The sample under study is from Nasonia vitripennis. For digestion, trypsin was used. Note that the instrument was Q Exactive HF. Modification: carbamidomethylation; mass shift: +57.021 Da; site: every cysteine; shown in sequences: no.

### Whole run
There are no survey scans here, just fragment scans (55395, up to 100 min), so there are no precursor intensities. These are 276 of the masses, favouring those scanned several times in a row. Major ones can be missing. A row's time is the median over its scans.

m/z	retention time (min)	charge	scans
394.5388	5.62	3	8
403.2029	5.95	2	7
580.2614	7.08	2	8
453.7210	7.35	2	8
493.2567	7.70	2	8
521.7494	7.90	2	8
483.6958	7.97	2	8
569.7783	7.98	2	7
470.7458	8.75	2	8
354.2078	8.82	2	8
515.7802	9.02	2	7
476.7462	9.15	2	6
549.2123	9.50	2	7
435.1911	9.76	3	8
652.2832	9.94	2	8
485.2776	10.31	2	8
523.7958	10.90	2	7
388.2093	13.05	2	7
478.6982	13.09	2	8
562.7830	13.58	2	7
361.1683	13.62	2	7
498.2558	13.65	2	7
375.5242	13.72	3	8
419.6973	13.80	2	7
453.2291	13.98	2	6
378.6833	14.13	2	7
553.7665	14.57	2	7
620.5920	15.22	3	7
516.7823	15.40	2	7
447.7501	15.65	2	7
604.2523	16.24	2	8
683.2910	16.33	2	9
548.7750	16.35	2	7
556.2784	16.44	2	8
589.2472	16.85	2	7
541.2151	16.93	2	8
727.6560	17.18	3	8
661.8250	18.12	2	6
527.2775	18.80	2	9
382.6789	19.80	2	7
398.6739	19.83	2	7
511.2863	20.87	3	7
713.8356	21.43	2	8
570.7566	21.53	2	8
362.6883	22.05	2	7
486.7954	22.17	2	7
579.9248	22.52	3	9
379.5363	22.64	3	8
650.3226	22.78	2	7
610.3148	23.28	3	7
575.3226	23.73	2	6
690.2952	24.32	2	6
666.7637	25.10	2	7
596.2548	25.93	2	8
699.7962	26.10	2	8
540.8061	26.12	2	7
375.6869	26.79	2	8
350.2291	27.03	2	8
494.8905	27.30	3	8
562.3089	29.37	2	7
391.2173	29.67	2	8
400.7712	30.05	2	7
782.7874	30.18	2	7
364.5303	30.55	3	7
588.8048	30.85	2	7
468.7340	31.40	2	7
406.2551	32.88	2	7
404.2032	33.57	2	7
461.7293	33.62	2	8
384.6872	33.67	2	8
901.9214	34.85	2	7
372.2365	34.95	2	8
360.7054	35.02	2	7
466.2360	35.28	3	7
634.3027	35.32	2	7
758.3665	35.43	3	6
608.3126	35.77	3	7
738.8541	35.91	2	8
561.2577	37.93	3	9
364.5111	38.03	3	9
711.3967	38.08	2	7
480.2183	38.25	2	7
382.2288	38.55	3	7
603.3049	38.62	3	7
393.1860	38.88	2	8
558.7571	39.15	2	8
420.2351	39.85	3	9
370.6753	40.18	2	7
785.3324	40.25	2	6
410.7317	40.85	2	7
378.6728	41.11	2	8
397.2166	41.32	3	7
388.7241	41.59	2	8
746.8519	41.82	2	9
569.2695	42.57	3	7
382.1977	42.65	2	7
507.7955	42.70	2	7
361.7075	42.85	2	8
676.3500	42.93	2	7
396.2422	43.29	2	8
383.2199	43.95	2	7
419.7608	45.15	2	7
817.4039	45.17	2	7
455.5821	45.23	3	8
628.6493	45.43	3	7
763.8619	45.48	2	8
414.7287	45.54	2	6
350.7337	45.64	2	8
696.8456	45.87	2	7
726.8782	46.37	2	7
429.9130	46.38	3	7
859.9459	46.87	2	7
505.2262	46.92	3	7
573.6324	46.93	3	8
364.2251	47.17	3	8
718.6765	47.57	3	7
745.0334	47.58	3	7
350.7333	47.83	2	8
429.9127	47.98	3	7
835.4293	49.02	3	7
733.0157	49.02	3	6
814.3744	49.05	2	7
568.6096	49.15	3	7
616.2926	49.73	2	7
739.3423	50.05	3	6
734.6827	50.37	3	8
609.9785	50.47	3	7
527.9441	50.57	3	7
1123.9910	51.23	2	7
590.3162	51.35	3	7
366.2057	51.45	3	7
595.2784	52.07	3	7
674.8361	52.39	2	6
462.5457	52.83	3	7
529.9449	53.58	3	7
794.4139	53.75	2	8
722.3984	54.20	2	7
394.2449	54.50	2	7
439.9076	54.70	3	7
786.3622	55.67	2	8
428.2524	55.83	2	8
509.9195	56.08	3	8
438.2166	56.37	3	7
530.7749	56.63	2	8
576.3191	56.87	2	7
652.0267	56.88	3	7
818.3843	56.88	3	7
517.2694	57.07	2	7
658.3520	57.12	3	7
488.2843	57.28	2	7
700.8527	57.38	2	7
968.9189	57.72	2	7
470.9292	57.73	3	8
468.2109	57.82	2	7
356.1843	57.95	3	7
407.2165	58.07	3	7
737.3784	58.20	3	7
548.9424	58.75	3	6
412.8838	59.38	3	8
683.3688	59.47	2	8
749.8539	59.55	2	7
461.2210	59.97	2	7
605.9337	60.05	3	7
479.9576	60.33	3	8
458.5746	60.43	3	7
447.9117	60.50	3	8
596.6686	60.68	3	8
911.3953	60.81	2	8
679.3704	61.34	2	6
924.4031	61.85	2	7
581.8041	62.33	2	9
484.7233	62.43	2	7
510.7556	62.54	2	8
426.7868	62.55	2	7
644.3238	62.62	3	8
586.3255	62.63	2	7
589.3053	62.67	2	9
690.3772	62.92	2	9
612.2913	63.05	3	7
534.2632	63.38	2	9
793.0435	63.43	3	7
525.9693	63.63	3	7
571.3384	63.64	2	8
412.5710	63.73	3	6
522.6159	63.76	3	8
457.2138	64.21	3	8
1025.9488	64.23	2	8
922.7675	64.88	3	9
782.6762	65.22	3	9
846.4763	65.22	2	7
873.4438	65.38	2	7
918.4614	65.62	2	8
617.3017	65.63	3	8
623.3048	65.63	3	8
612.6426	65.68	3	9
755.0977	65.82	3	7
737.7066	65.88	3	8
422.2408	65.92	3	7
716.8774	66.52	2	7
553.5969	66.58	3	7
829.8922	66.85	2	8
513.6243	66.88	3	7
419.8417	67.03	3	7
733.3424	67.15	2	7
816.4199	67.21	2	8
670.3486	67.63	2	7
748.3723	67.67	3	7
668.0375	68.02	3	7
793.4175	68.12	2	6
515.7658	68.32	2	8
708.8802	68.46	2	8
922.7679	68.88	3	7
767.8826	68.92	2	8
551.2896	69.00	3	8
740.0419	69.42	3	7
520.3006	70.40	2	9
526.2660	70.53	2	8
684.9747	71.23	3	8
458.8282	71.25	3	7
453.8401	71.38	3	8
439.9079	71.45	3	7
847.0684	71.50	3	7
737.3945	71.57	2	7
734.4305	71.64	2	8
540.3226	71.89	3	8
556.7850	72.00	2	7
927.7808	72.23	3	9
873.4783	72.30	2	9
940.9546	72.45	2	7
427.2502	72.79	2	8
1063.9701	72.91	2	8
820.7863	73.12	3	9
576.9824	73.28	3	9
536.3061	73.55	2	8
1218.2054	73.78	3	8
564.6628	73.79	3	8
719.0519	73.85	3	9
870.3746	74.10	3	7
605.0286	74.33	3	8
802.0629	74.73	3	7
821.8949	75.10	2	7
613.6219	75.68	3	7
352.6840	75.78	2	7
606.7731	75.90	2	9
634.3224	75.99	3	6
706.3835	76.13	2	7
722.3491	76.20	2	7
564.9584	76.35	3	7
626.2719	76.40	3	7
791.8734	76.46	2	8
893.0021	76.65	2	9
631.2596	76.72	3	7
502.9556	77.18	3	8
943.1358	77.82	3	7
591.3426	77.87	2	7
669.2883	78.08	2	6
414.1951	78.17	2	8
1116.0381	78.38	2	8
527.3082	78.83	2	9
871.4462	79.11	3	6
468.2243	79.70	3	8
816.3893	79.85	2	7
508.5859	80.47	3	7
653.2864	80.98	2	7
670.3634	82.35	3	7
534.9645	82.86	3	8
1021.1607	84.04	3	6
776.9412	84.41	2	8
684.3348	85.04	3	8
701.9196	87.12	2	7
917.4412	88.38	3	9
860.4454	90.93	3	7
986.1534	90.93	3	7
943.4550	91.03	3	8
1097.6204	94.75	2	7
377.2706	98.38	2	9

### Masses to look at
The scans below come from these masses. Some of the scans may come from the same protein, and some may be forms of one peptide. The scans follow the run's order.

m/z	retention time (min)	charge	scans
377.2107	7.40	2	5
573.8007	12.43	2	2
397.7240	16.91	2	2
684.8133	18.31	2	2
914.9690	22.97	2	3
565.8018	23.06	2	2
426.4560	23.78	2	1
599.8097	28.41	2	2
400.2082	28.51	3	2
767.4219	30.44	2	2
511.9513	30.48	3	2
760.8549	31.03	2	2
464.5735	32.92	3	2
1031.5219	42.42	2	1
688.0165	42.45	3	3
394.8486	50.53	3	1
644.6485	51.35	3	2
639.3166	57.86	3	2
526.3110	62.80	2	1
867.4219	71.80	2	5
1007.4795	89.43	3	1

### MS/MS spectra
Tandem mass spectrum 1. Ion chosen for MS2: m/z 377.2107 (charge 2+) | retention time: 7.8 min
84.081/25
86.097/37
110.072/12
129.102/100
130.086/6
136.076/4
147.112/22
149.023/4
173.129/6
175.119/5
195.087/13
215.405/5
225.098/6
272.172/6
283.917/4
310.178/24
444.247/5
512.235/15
Peak assignments: none
What it could be: not identified

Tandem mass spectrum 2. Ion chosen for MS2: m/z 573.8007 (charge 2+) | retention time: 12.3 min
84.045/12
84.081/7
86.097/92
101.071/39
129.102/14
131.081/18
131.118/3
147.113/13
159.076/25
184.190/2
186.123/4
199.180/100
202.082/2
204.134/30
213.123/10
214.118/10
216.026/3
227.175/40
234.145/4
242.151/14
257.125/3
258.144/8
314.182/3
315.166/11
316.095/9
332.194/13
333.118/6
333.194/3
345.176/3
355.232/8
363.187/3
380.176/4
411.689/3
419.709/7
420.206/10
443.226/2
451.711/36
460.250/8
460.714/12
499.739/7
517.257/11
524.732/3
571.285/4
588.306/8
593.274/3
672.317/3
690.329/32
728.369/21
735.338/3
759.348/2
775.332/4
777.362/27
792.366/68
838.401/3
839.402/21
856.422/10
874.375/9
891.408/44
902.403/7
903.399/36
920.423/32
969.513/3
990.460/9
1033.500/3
Peak assignments: a2 = 199.180; L/I immonium = 86.097; y7 = 792.366; b2 = 227.175; Q immonium = 101.071; y8-NH3 = 903.399; y8 = 920.423; y2 = 204.134; y7-CH4SO = 728.369; y1-H2O = 129.102; internal LQ = 242.151; y1 = 147.113; y3 = 332.194; Q-NH3 immonium = 84.045; y8^2+ = 460.714; y3-NH3 = 315.166; y9^2+ = 517.257; y8-CH4SO = 856.422; y5 = 588.306; y4 = 460.250; b3 = 355.232; K-NH3 immonium = 84.081; y5-NH3 = 571.285; y7-NH3 = 775.332; y2-H2O = 186.123; internal QQ = 257.125; y6 = 735.338; y9-CH4SO = 969.513; y9 = 1033.500; y3-H2O = 314.182; y4-NH3 = 443.226
What it could be:
  ILQGM(ox)QQQGK 99%
Looks chimeric with: SAVNSPTEESK/2 at m/z 574.78, with b2 = 159.076; y2 = 234.145; b3 = 258.144; y3 = 363.187; y5 = 593.274; y6 = 690.329; y7 = 777.362; y8 = 891.408

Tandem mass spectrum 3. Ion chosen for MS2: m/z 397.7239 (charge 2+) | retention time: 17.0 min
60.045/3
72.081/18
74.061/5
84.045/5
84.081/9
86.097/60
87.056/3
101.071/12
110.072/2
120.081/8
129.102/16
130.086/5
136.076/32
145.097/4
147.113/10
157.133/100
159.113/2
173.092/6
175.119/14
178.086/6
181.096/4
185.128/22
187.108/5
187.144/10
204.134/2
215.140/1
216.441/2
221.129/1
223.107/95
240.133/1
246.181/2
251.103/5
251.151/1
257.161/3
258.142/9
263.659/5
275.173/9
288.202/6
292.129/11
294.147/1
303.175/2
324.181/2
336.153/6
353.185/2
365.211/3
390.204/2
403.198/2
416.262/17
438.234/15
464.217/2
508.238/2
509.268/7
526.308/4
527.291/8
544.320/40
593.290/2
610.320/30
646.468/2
Peak assignments: a2 = 157.133; L/I immonium = 86.097; Y immonium = 136.076; y5 = 610.320; b2 = 185.128; y1-H2O = 129.102; y3 = 438.234; Q immonium = 101.071; internal YQ = 292.129; y1 = 147.113; internal IT-CO = 187.144; y2 = 275.173; K-NH3 immonium = 84.081; y2-NH3 = 258.142; y4 = 509.268; internal TA = 173.092; internal TAY = 336.153; y1-NH3 = 130.086; T immonium = 74.061; Q-NH3 immonium = 84.045; internal TA-CO = 145.097; y2-H2O = 257.161; y5-NH3 = 593.290; internal IT = 215.140
What it could be:
  AITAYQK 99%

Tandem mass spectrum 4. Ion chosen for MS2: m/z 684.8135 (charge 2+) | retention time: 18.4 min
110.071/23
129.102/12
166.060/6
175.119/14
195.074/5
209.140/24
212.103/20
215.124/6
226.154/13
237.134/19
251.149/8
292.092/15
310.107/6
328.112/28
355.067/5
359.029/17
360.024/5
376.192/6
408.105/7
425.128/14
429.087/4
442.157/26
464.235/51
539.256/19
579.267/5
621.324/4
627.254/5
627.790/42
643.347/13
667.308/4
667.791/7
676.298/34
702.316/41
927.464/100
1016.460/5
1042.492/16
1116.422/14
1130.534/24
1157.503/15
Peak assignments: y7 = 927.464; y7^2+ = 464.235; y10^2+ = 627.790; y5 = 702.316; parent-NH3^2+ = 676.298; internal PDD = 328.112; b4 = 442.157; b2 = 212.103; y4 = 539.256; y8 = 1042.492; y9 = 1157.503; b4-NH3 = 425.128; y1 = 175.119; internal PK = 226.154; b3-NH3 = 310.107; y3 = 376.192; y9^2+ = 579.267; b2-NH3 = 195.074; b6 = 667.308
What it could be:
  NPDDPKYYSNR 99%

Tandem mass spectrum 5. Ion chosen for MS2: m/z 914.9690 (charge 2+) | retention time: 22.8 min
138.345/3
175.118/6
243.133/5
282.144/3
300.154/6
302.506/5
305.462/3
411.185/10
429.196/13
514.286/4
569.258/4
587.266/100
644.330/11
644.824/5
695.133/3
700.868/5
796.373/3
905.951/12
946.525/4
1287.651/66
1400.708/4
Peak assignments: none
What it could be: unknown

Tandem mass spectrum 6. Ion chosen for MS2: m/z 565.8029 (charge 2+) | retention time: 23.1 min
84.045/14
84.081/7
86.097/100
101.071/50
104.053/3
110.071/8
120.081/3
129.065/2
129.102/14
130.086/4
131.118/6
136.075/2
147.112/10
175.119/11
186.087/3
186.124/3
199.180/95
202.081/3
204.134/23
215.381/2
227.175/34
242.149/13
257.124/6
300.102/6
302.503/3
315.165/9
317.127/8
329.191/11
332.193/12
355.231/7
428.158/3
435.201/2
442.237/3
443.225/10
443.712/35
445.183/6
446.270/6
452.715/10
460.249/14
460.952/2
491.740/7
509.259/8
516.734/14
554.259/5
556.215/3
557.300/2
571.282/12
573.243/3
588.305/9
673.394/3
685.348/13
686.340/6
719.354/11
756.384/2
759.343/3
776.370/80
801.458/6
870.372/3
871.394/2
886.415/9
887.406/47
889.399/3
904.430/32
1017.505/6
Against scan 2, this peptide measures about 16.00 Da lighter. The peaks in common include that scan's b2, b3, y1, y2, y3, y4 and y5. Moved by the same mass, divided by the ion's charge: scan 2's y6 to 719.354, y7 to 776.370, y8 to 904.430, y8^2+ to 452.715, y9 to 1017.505.
Peak assignments: L/I immonium = 86.097; a2 = 199.180; y7 = 776.370; Q immonium = 101.071; y8-NH3 = 887.406; b2 = 227.175; y8 = 904.430; y2 = 204.134; Q-NH3 immonium = 84.045; y4 = 460.249; y1-H2O = 129.102; internal LQ = 242.149; y3 = 332.193; y5-NH3 = 571.282; y6 = 719.354; y1 = 147.112; y4-NH3 = 443.225; y8^2+ = 452.715; y3-NH3 = 315.165; y5 = 588.305; y9^2+ = 509.259; internal QGM = 317.127; K-NH3 immonium = 84.081; b3 = 355.231; y9 = 1017.505; internal QQ = 257.124; internal QGMQ = 445.183; y1-NH3 = 130.086; y7-NH3 = 759.343; y4-H2O = 442.237; internal QG = 186.087; M immonium = 104.053; y2-H2O = 186.124; parent-NH3^2+ = 557.300
What it could be:
  ILQGMQQQGK 99%

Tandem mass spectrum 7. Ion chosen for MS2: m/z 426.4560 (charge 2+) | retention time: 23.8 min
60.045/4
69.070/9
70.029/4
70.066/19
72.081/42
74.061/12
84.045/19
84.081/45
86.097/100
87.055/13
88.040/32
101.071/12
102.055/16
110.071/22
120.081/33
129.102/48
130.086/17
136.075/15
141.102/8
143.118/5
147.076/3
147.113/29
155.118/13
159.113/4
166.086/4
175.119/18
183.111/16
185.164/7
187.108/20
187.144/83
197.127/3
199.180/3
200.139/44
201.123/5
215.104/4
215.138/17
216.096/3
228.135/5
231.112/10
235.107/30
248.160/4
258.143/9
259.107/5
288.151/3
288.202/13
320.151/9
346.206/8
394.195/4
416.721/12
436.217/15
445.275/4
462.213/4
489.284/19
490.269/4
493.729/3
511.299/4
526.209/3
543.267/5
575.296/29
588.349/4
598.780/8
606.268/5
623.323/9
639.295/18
Peak assignments: none
What it could be: no peptide assigned

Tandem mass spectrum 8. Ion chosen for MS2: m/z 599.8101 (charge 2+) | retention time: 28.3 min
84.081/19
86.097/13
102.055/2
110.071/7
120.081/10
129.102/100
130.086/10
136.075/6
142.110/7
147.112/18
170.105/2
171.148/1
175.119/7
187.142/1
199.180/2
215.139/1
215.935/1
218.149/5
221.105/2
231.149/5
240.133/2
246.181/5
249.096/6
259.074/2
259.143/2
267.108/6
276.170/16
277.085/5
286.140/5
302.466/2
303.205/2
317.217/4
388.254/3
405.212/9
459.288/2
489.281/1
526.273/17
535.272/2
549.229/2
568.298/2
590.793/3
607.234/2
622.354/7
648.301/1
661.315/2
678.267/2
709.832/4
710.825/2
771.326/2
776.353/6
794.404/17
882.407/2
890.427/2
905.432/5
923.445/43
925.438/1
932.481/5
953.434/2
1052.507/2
Peak assignments: y1-H2O = 129.102; y9 = 923.445; K-NH3 immonium = 84.081; y1 = 147.112; y8 = 794.404; y10^2+ = 526.273; b2 = 276.170; y1-NH3 = 130.086; F immonium = 120.081; b3 = 405.212; y6 = 622.354; Y immonium = 136.075; y9-H2O = 905.432; y2 = 246.181; y3 = 317.217; y4 = 388.254; b9 = 953.434; b10 = 1052.507; E immonium = 102.055; b2-NH3 = 259.143; y5 = 459.288; a9 = 925.438
What it could be:
  FKEGDYAAAVK 99%

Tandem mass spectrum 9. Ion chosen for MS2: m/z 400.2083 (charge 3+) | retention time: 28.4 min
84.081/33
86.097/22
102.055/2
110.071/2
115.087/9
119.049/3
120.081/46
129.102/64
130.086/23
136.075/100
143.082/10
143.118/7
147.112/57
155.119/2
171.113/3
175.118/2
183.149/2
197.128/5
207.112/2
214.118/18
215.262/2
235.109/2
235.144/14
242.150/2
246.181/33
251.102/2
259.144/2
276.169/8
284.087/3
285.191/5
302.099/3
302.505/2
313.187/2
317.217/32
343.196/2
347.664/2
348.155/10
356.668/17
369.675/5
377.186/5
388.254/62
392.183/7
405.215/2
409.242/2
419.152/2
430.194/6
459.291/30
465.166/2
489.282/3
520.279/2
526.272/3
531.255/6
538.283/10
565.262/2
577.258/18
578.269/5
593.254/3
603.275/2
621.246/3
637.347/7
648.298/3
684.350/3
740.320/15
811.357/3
The same neutral mass as scan 8, at another charge and at about the same time. Recurring here: that scan's b2, b3, y1, y2, y3, y4, y5 and y10^2+.
Peak assignments: Y immonium = 136.075; y1-H2O = 129.102; y4 = 388.254; y1 = 147.112; F immonium = 120.081; y2 = 246.181; K-NH3 immonium = 84.081; y3 = 317.217; y5 = 459.291; y1-NH3 = 130.086; b5 = 577.258; internal AAA = 214.118; b6 = 740.320; internal AA = 143.082; internal AA-CO = 115.087; b2 = 276.169; internal AV-CO = 143.118; internal KEGD = 430.194; internal EGD-H2O = 284.087; y10^2+ = 526.272; internal AV = 171.113; internal EGD = 302.099; b7 = 811.357; E immonium = 102.055; internal AAAV = 313.187; b3 = 405.215; internal AAV = 242.150; b2-NH3 = 259.144; internal YA-CO = 207.112; internal YA = 235.109
What it could be:
  FKEGDYAAAVK 99%

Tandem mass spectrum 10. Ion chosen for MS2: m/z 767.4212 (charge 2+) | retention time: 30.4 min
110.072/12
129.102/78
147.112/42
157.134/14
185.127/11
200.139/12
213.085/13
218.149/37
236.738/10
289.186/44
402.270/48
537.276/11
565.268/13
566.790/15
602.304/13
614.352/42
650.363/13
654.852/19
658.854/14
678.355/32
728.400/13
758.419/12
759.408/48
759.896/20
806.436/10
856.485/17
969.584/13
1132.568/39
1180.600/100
Peak assignments: y1-H2O = 129.102; y4 = 402.270; y3 = 289.186; y1 = 147.112; y6 = 614.352; b10 = 1132.568; y2 = 218.149; b6 = 678.355; y8 = 856.485; b10^2+ = 566.790; b12^2+ = 658.854; a2 = 157.134; b5 = 565.268; internal PD = 213.085; y7 = 728.400; a6 = 650.363; y9 = 969.584; H immonium = 110.072; y2-H2O = 200.139; parent-H2O^2+ = 758.419; a5 = 537.276; b2 = 185.127; b7 = 806.436
What it could be:
  ALQDHLKNPDIAAK 99%

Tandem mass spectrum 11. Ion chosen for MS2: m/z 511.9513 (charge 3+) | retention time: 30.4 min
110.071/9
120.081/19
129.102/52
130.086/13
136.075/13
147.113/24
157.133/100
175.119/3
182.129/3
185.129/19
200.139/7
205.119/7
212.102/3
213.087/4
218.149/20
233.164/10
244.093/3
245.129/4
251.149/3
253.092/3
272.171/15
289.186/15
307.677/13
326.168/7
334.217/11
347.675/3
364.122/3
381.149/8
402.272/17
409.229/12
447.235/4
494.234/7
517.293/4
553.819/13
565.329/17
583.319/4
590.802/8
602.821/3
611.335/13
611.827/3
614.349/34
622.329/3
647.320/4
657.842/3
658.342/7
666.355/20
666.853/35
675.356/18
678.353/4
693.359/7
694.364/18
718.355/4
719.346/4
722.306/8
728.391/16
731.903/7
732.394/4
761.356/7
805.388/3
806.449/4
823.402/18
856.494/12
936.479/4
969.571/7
Same neutral mass as scan 10, at another charge and at about the same time. Shared peaks include that scan's y1, y2, y3, y4, y6, y7, y8 and y9.
Peak assignments: a2 = 157.133; y1-H2O = 129.102; y12-NH3^2+ = 666.853; y6 = 614.349; y1 = 147.113; y2 = 218.149; y12-H2O^2+ = 666.355; b2 = 185.129; y12^2+ = 675.356; b13^2+ = 694.364; y4 = 402.272; y7 = 728.391; y3 = 289.186; y6^2+ = 307.677; y1-NH3 = 130.086; y10^2+ = 553.819; y11^2+ = 611.335; y8 = 856.494; H immonium = 110.071; internal QDH = 381.149; internal PDI = 326.168; y13^2+ = 731.903; y9 = 969.571; internal LQDH = 494.234; y2-H2O = 200.139; b6 = 678.353; internal PD = 213.087; y5 = 517.293; b7 = 806.449; internal QD = 244.093; internal NP = 212.102; internal HL = 251.149; internal DH = 253.092; y11-NH3^2+ = 602.821
What it could be:
  ALQDHLKNPDIAAK 99%

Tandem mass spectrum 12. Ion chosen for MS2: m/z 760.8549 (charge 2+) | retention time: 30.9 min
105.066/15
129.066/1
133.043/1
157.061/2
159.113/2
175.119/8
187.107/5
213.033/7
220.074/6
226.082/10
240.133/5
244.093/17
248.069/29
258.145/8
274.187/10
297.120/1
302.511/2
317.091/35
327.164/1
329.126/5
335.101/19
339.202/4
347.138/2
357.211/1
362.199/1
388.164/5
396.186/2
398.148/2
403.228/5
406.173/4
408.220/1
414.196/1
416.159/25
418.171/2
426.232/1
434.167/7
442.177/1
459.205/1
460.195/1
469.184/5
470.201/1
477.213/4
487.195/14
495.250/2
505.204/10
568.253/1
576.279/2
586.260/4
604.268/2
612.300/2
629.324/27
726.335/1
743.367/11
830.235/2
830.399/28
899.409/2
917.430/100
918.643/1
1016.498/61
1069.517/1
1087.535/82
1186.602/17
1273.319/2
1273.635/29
Peak assignments: y8 = 917.430; y10 = 1087.535; y9 = 1016.498; b3-H2O = 317.091; b2 = 248.069; y12 = 1273.635; y7 = 830.399; y5 = 629.324; b4-H2O = 416.159; b3 = 335.101; y11 = 1186.602; b5-H2O = 487.195; y6 = 743.367; y2 = 274.187; b5 = 505.204; internal SVA = 258.145; y1 = 175.119; b4 = 434.167; a2 = 220.074; internal SV = 187.107; y3 = 403.228; internal CSV-H2O = 329.126; internal SVA-H2O = 240.133; b6-H2O = 586.260; a4 = 406.173; a5 = 477.213; internal SV-CO = 159.113; internal CSVA = 418.171; b6 = 604.268; internal CSV = 347.138; y5-NH3 = 612.300; a6 = 576.279; C(cam) immonium = 133.043; y10-H2O = 1069.517; internal SVAV = 357.211; y6-NH3 = 726.335
What it could be:
  SCSVAVSSNPEEVR 99%

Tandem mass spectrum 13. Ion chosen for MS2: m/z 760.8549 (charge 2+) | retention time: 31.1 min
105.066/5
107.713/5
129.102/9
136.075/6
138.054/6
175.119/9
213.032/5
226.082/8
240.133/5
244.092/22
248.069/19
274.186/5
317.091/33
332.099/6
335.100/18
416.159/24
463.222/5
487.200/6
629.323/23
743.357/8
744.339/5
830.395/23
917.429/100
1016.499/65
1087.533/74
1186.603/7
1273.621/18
The same precursor as scan 12 and at about the same time. Recurring here: that scan's y5, y6, y7, y8, y9, y10, y11 and y12.
Peak assignments: y8 = 917.429; y10 = 1087.533; y9 = 1016.499; b3-H2O = 317.091; b4-H2O = 416.159; y5 = 629.323; y7 = 830.395; b2 = 248.069; y12 = 1273.621; b3 = 335.100; y1 = 175.119; y6 = 743.357; y11 = 1186.603; b5-H2O = 487.200; y2 = 274.186
What it could be:
  SCSVAVSSNPEEVR 99%

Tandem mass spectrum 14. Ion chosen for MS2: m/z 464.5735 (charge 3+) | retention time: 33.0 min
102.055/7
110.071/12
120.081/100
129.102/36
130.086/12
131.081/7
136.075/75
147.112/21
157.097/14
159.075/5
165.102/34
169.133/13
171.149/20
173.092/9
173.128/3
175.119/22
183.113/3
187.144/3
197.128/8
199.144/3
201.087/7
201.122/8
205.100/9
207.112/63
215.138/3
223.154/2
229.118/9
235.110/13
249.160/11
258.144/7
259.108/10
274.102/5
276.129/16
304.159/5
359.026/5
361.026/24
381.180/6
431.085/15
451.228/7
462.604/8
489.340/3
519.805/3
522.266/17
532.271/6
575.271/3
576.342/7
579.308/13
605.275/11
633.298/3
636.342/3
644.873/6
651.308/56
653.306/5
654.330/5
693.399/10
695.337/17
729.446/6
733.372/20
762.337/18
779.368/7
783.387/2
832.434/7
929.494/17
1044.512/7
Peak assignments: Y immonium = 136.075; a2 = 207.112; y1-H2O = 129.102; y1 = 147.112; y6 = 733.372; y8 = 929.494; b2 = 235.110; y10^2+ = 579.308; y1-NH3 = 130.086; y5 = 605.275; y4-NH3^2+ = 259.108; y2-H2O = 258.144; y7 = 832.434; E immonium = 102.055; y9 = 1044.512
What it could be:
  AYIDPVKAEEEK 99%

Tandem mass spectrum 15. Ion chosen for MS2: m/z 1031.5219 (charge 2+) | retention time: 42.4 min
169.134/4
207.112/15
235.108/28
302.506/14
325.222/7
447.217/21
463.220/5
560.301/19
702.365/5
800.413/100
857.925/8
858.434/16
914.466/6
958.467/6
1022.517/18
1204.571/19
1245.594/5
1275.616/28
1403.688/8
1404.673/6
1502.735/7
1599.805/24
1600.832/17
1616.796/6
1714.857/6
Against scan 14, this peptide measures about 670.33 Da heavier. The peaks in common include scan 14's b2. Moved by the same mass, divided by the ion's charge: that scan's y5 to 1275.616 (y11 here), y6 to 1403.688 (y12 here), y8 to 1599.805 (y14 here), y9 to 1714.857 (y15 here), y10^2+ to 914.466 (y16^2+ here).
Peak assignments: y14^2+ = 800.413; b2 = 235.108; y11 = 1275.616; y14 = 1599.805; y4 = 447.217; y10 = 1204.571; y5 = 560.301; parent-H2O^2+ = 1022.517; y15^2+ 13C = 858.434; a2 = 207.112; y12 = 1403.688; y15^2+ = 857.925; b13 = 1502.735; internal PVK = 325.222; y15 = 1714.857; y16^2+ = 914.466; b17^2+ = 958.467; y12^2+ = 702.365; b4 = 463.220; b11 = 1245.594
What it could be:
  AYIDPVKAEEEKELGNEK 99%

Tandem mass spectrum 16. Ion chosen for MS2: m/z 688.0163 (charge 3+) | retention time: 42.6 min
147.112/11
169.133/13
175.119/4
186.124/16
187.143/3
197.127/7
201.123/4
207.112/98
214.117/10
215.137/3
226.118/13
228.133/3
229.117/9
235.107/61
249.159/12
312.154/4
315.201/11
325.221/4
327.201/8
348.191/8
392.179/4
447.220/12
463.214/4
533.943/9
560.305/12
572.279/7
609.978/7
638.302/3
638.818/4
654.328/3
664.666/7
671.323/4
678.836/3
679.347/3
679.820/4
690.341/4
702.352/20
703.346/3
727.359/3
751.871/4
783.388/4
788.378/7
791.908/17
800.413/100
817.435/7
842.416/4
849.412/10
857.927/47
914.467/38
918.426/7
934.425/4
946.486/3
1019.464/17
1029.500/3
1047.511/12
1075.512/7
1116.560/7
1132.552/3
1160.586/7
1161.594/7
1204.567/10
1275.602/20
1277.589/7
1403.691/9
Same neutral mass as scan 15, in a different charge state and at about the same time. The peaks in common include that scan's y5, y10, y11, y12, y12^2+, y14^2+, y15^2+ and y16^2+.
Peak assignments: y14^2+ = 800.413; a2 = 207.112; b2 = 235.107; y15^2+ = 857.927; y16^2+ = 914.467; y12^2+ = 702.352; y11 = 1275.602; y14-NH3^2+ = 791.908; internal PV-CO = 169.133; y4 = 447.220; y5 = 560.305; y1 = 147.112; y15-NH3^2+ = 849.412; y10 = 1204.567; internal ID = 229.117; y12 = 1403.691; b3 = 348.191; y7 = 817.435; y9 = 1075.512; y16^3+ = 609.978; internal PV = 197.127; b10 = 1116.560; internal DPV = 312.154; internal ID-CO = 201.123; b13^2+ = 751.871; b4 = 463.214; internal PVK = 325.221; internal YID = 392.179; y6-H2O = 671.323; b12-NH3^2+ = 678.836; y11^2+ = 638.302; y8 = 946.486
What it could be:
  AYIDPVKAEEEKELGNEK 99%

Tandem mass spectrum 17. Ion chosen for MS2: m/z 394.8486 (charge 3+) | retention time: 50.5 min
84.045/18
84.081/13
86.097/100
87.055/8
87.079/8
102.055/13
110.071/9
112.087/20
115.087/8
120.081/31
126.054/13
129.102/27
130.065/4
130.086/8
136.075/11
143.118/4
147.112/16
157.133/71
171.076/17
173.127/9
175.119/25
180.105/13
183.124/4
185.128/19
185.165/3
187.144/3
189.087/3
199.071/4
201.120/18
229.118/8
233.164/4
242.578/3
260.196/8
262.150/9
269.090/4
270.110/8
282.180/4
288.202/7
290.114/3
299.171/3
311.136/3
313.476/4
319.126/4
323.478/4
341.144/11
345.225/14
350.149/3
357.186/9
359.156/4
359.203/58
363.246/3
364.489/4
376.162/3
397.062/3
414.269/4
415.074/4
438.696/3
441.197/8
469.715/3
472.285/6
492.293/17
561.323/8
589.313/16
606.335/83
Peak assignments: none
What it could be: none found

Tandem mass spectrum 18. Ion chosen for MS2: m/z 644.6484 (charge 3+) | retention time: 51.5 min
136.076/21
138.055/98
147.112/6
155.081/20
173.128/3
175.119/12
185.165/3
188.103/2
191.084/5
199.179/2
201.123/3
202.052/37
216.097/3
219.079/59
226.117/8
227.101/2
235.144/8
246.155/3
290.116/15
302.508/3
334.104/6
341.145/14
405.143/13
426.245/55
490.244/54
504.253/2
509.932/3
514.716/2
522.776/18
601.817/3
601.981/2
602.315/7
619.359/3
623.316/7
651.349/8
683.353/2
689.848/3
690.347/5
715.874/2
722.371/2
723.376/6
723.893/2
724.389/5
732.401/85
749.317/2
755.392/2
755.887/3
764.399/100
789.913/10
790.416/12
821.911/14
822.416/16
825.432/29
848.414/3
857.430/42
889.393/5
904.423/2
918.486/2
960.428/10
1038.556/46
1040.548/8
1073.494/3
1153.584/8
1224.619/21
Peak assignments: y13^2+ = 764.399; y13-CH4SO^2+ = 732.401; b2 = 219.079; y4-CH4SO = 426.245; y4 = 490.244; y15^2+ = 857.430; y15-CH4SO^2+ = 825.432; b2-CH4SO = 155.081; y14^2+ 13C = 822.416; b3 = 290.116; y14^2+ = 821.911; b4-CH4SO = 341.145; b4 = 405.143; y1 = 175.119; y14-CH4SO^2+ 13C = 790.416; y14-CH4SO^2+ = 789.913; y11^2+ = 651.349; b3-CH4SO = 226.117; parent-CH4SO^3+ = 623.316; internal M(ox)AD = 334.104; a2 = 191.084; y13-NH3^2+ = 755.887; y10^2+ = 601.817; y12^2+ = 715.874; y13-H2O^2+ = 755.392
What it could be:
  AM(ox)ADPEVQSILRDPAM(ox)R 99%

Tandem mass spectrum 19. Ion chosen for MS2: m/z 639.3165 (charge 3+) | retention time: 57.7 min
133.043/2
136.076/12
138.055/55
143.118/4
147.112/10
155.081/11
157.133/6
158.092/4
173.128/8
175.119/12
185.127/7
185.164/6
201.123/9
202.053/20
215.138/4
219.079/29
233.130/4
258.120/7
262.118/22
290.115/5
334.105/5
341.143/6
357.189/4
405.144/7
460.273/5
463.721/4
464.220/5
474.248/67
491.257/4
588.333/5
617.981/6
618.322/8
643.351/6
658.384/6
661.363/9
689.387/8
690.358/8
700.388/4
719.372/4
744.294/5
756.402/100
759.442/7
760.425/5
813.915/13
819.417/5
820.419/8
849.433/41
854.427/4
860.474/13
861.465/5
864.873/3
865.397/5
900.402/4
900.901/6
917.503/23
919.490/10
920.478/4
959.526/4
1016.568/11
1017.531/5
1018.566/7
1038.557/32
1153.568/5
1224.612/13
Relative to scan 18, the neutral mass is about 16.00 Da lighter. Shared peaks include that scan's b2, b3, b4 and y1. Moved by the same mass, divided by the ion's charge: scan 18's y4 to 474.248, y11^2+ to 643.351, y13^2+ to 756.402, y14^2+ to 813.915, y15^2+ to 849.433.
Peak assignments: y13^2+ = 756.402; y4 = 474.248; y15^2+ = 849.433; b2 = 219.079; a3 = 262.118; y14^2+ = 813.915; y1 = 175.119; b2-CH4SO = 155.081; internal SI = 201.123; internal SI-CO = 173.128; b4 = 405.144; y11^2+ = 643.351; parent-CH4SO^3+ = 617.981; b4-CH4SO = 341.143; b3 = 290.115; internal M(ox)AD = 334.105; y1-NH3 = 158.092
What it could be:
  AM(ox)ADPEVQSILRDPAMR 90%

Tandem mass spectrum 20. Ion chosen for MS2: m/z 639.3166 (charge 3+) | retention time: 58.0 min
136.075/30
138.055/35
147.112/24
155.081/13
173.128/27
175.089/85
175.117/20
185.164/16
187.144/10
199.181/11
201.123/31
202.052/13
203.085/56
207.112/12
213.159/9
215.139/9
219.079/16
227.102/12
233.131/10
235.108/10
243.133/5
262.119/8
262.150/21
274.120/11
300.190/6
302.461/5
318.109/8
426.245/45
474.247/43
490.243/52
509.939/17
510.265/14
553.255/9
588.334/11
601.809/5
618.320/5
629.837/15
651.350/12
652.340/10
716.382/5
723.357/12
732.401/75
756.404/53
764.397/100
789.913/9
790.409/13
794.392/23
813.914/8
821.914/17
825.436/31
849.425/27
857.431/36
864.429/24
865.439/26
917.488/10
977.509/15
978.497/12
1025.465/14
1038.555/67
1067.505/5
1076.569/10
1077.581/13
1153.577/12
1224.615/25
Compared with scan 18, the neutral mass is about 16.00 Da lighter. Recurring here: scan 18's y1, y4, y10^2+, y11^2+, y13^2+, y14^2+ and y15^2+. Shifted by that mass: that scan's b2 to 203.085, b3 to 274.120.
Peak assignments: y13^2+ = 764.397; a2 = 175.089; y13-CH4SO^2+ = 732.401; b2 = 203.085; y4 = 490.243; y4-CH4SO = 426.245; y15^2+ = 857.431; y15-CH4SO^2+ = 825.436; y1 = 175.117; y14^2+ = 821.914; b10-NH3 = 1025.465; y14-CH4SO^2+ 13C = 790.409; y11^2+ = 651.350; b3 = 274.120; y14-CH4SO^2+ = 789.913; internal MAD = 318.109; y10^2+ = 601.809
What it could be:
  AMADPEVQSILRDPAM(ox)R 90%

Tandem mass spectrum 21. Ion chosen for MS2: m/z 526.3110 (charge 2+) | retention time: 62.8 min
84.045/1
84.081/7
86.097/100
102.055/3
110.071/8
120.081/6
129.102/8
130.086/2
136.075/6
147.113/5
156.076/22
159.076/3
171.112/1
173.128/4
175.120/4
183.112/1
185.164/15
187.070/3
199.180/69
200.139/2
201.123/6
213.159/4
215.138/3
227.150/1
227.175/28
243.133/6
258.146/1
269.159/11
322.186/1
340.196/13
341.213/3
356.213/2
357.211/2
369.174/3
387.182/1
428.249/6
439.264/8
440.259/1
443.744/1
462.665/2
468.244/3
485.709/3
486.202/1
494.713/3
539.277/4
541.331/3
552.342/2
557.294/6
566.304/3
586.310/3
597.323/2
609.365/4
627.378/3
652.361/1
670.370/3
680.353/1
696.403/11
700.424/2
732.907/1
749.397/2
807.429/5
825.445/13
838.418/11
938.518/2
Peak assignments: L/I immonium = 86.097; a2 = 199.180; b2 = 227.175; y1 = 156.076; internal LV-CO = 185.164; y3 = 340.196; y8 = 825.445; y7 = 696.403; y2 = 269.159; y4 = 439.264; H immonium = 110.071; internal LE = 243.133; y8-H2O = 807.429; y6 = 609.365; internal LV = 213.159; internal LE-CO = 215.138; E immonium = 102.055; y9 = 938.518; y5 = 552.342; internal SGLV = 357.211; b3 = 356.213; internal SGL = 258.146; internal GL = 171.112; E-H2O immonium = 84.045; y3-H2O = 322.186
What it could be:
  LLESGLVAIH 99%

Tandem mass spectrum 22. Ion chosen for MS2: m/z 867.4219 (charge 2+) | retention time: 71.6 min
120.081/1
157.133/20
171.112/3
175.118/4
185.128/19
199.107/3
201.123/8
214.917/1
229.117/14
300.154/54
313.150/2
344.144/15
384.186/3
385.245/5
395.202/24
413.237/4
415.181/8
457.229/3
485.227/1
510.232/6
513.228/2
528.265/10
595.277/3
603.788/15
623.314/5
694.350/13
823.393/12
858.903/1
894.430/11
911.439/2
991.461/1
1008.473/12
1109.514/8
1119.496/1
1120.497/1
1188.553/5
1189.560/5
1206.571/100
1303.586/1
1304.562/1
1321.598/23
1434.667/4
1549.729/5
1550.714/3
Peak assignments: y11 = 1206.571; b3 = 300.154; y3 = 395.202; y12 = 1321.598; a2 = 157.133; b2 = 185.128; y11^2+ = 603.788; internal DLD = 344.144; internal LD = 229.117; y6 = 694.350; y9 = 1008.473; y7 = 823.393; y8 = 894.430; b5 = 528.265; y10 = 1109.514; internal LD-CO = 201.123; y4 = 510.232; y5 = 623.314; y11-H2O 13C = 1189.560; y11-H2O = 1188.553; a4 = 385.245; y1 = 175.118; b4 = 413.237; y11-NH3^2+ = 595.277; internal PT-CO = 171.112; internal LDLD = 457.229; internal PTNA = 384.186; internal PT = 199.107; internal PTNAE = 513.228; internal PTN = 313.150; b9 = 911.439; parent-NH3^2+ = 858.903; y12-NH3 = 1304.562; y12-H2O = 1303.586
What it could be:
  ALDLDPTNAEALDGYR 99%

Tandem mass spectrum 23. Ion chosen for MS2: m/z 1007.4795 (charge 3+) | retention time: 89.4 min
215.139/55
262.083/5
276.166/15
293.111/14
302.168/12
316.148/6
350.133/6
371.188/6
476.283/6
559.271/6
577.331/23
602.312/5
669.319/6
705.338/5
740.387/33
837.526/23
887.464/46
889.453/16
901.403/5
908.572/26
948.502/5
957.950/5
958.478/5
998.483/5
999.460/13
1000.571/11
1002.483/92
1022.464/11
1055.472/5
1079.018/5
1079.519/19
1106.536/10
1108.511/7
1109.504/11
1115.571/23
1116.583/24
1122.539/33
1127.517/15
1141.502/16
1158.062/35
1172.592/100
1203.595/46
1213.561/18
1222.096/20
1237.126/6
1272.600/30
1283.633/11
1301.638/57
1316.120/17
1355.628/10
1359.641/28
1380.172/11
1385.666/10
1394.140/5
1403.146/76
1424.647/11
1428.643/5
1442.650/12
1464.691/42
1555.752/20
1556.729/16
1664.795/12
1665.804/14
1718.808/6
Peak assignments: none
What it could be: unknown

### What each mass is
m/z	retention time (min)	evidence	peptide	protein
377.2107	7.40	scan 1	no label	-
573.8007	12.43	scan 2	ILQGM(ox)QQQGK	Stress-induced-phosphoprotein 1 (A0A7M7G5E0)
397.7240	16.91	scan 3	AITAYQK	Stress-induced-phosphoprotein 1 (A0A7M7G5E0)
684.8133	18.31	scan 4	NPDDPKYYSNR	Stress-induced-phosphoprotein 1 (A0A7M7G5E0)
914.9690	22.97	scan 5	no label	-
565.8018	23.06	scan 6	ILQGMQQQGK	Stress-induced-phosphoprotein 1 (A0A7M7G5E0)
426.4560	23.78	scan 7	no label	-
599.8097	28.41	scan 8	FKEGDYAAAVK	Stress-induced-phosphoprotein 1 (A0A7M7G5E0)
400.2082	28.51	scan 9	FKEGDYAAAVK	Stress-induced-phosphoprotein 1 (A0A7M7G5E0)
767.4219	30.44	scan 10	ALQDHLKNPDIAAK	Stress-induced-phosphoprotein 1 (A0A7M7G5E0)
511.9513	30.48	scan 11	ALQDHLKNPDIAAK	Stress-induced-phosphoprotein 1 (A0A7M7G5E0)
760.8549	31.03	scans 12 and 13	SCSVAVSSNPEEVR	Stress-induced-phosphoprotein 1 (A0A7M7G5E0)
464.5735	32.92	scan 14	AYIDPVKAEEEK	Stress-induced-phosphoprotein 1 (A0A7M7G5E0)
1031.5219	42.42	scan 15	AYIDPVKAEEEKELGNEK	Stress-induced-phosphoprotein 1 (A0A7M7G5E0)
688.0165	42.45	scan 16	AYIDPVKAEEEKELGNEK	Stress-induced-phosphoprotein 1 (A0A7M7G5E0)
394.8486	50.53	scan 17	no label	-
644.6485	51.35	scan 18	AM(ox)ADPEVQSILRDPAM(ox)R	Stress-induced-phosphoprotein 1 (A0A7M7G5E0)
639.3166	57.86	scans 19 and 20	AM(ox)ADPEVQSILRDPAMR	Stress-induced-phosphoprotein 1 (A0A7M7G5E0)
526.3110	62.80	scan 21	LLESGLVAIH	Stress-induced-phosphoprotein 1 (A0A7M7G5E0)
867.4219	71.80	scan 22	ALDLDPTNAEALDGYR	Stress-induced-phosphoprotein 1 (A0A7M7G5E0)
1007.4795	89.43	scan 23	no label	-

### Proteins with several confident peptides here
- Scans 2, 3, 4, 6, 8, 9, 10, 11, 12, 13, 14, 15, 16, 18, 19, 20, 21 and 22: 11 peptides of Stress-induced-phosphoprotein 1 (100119701, A0A7M7G5E0). These scans cover residues 362-390, 399-409, 446-492, 495-511, 523-536 and 540-549 of its 549 residues.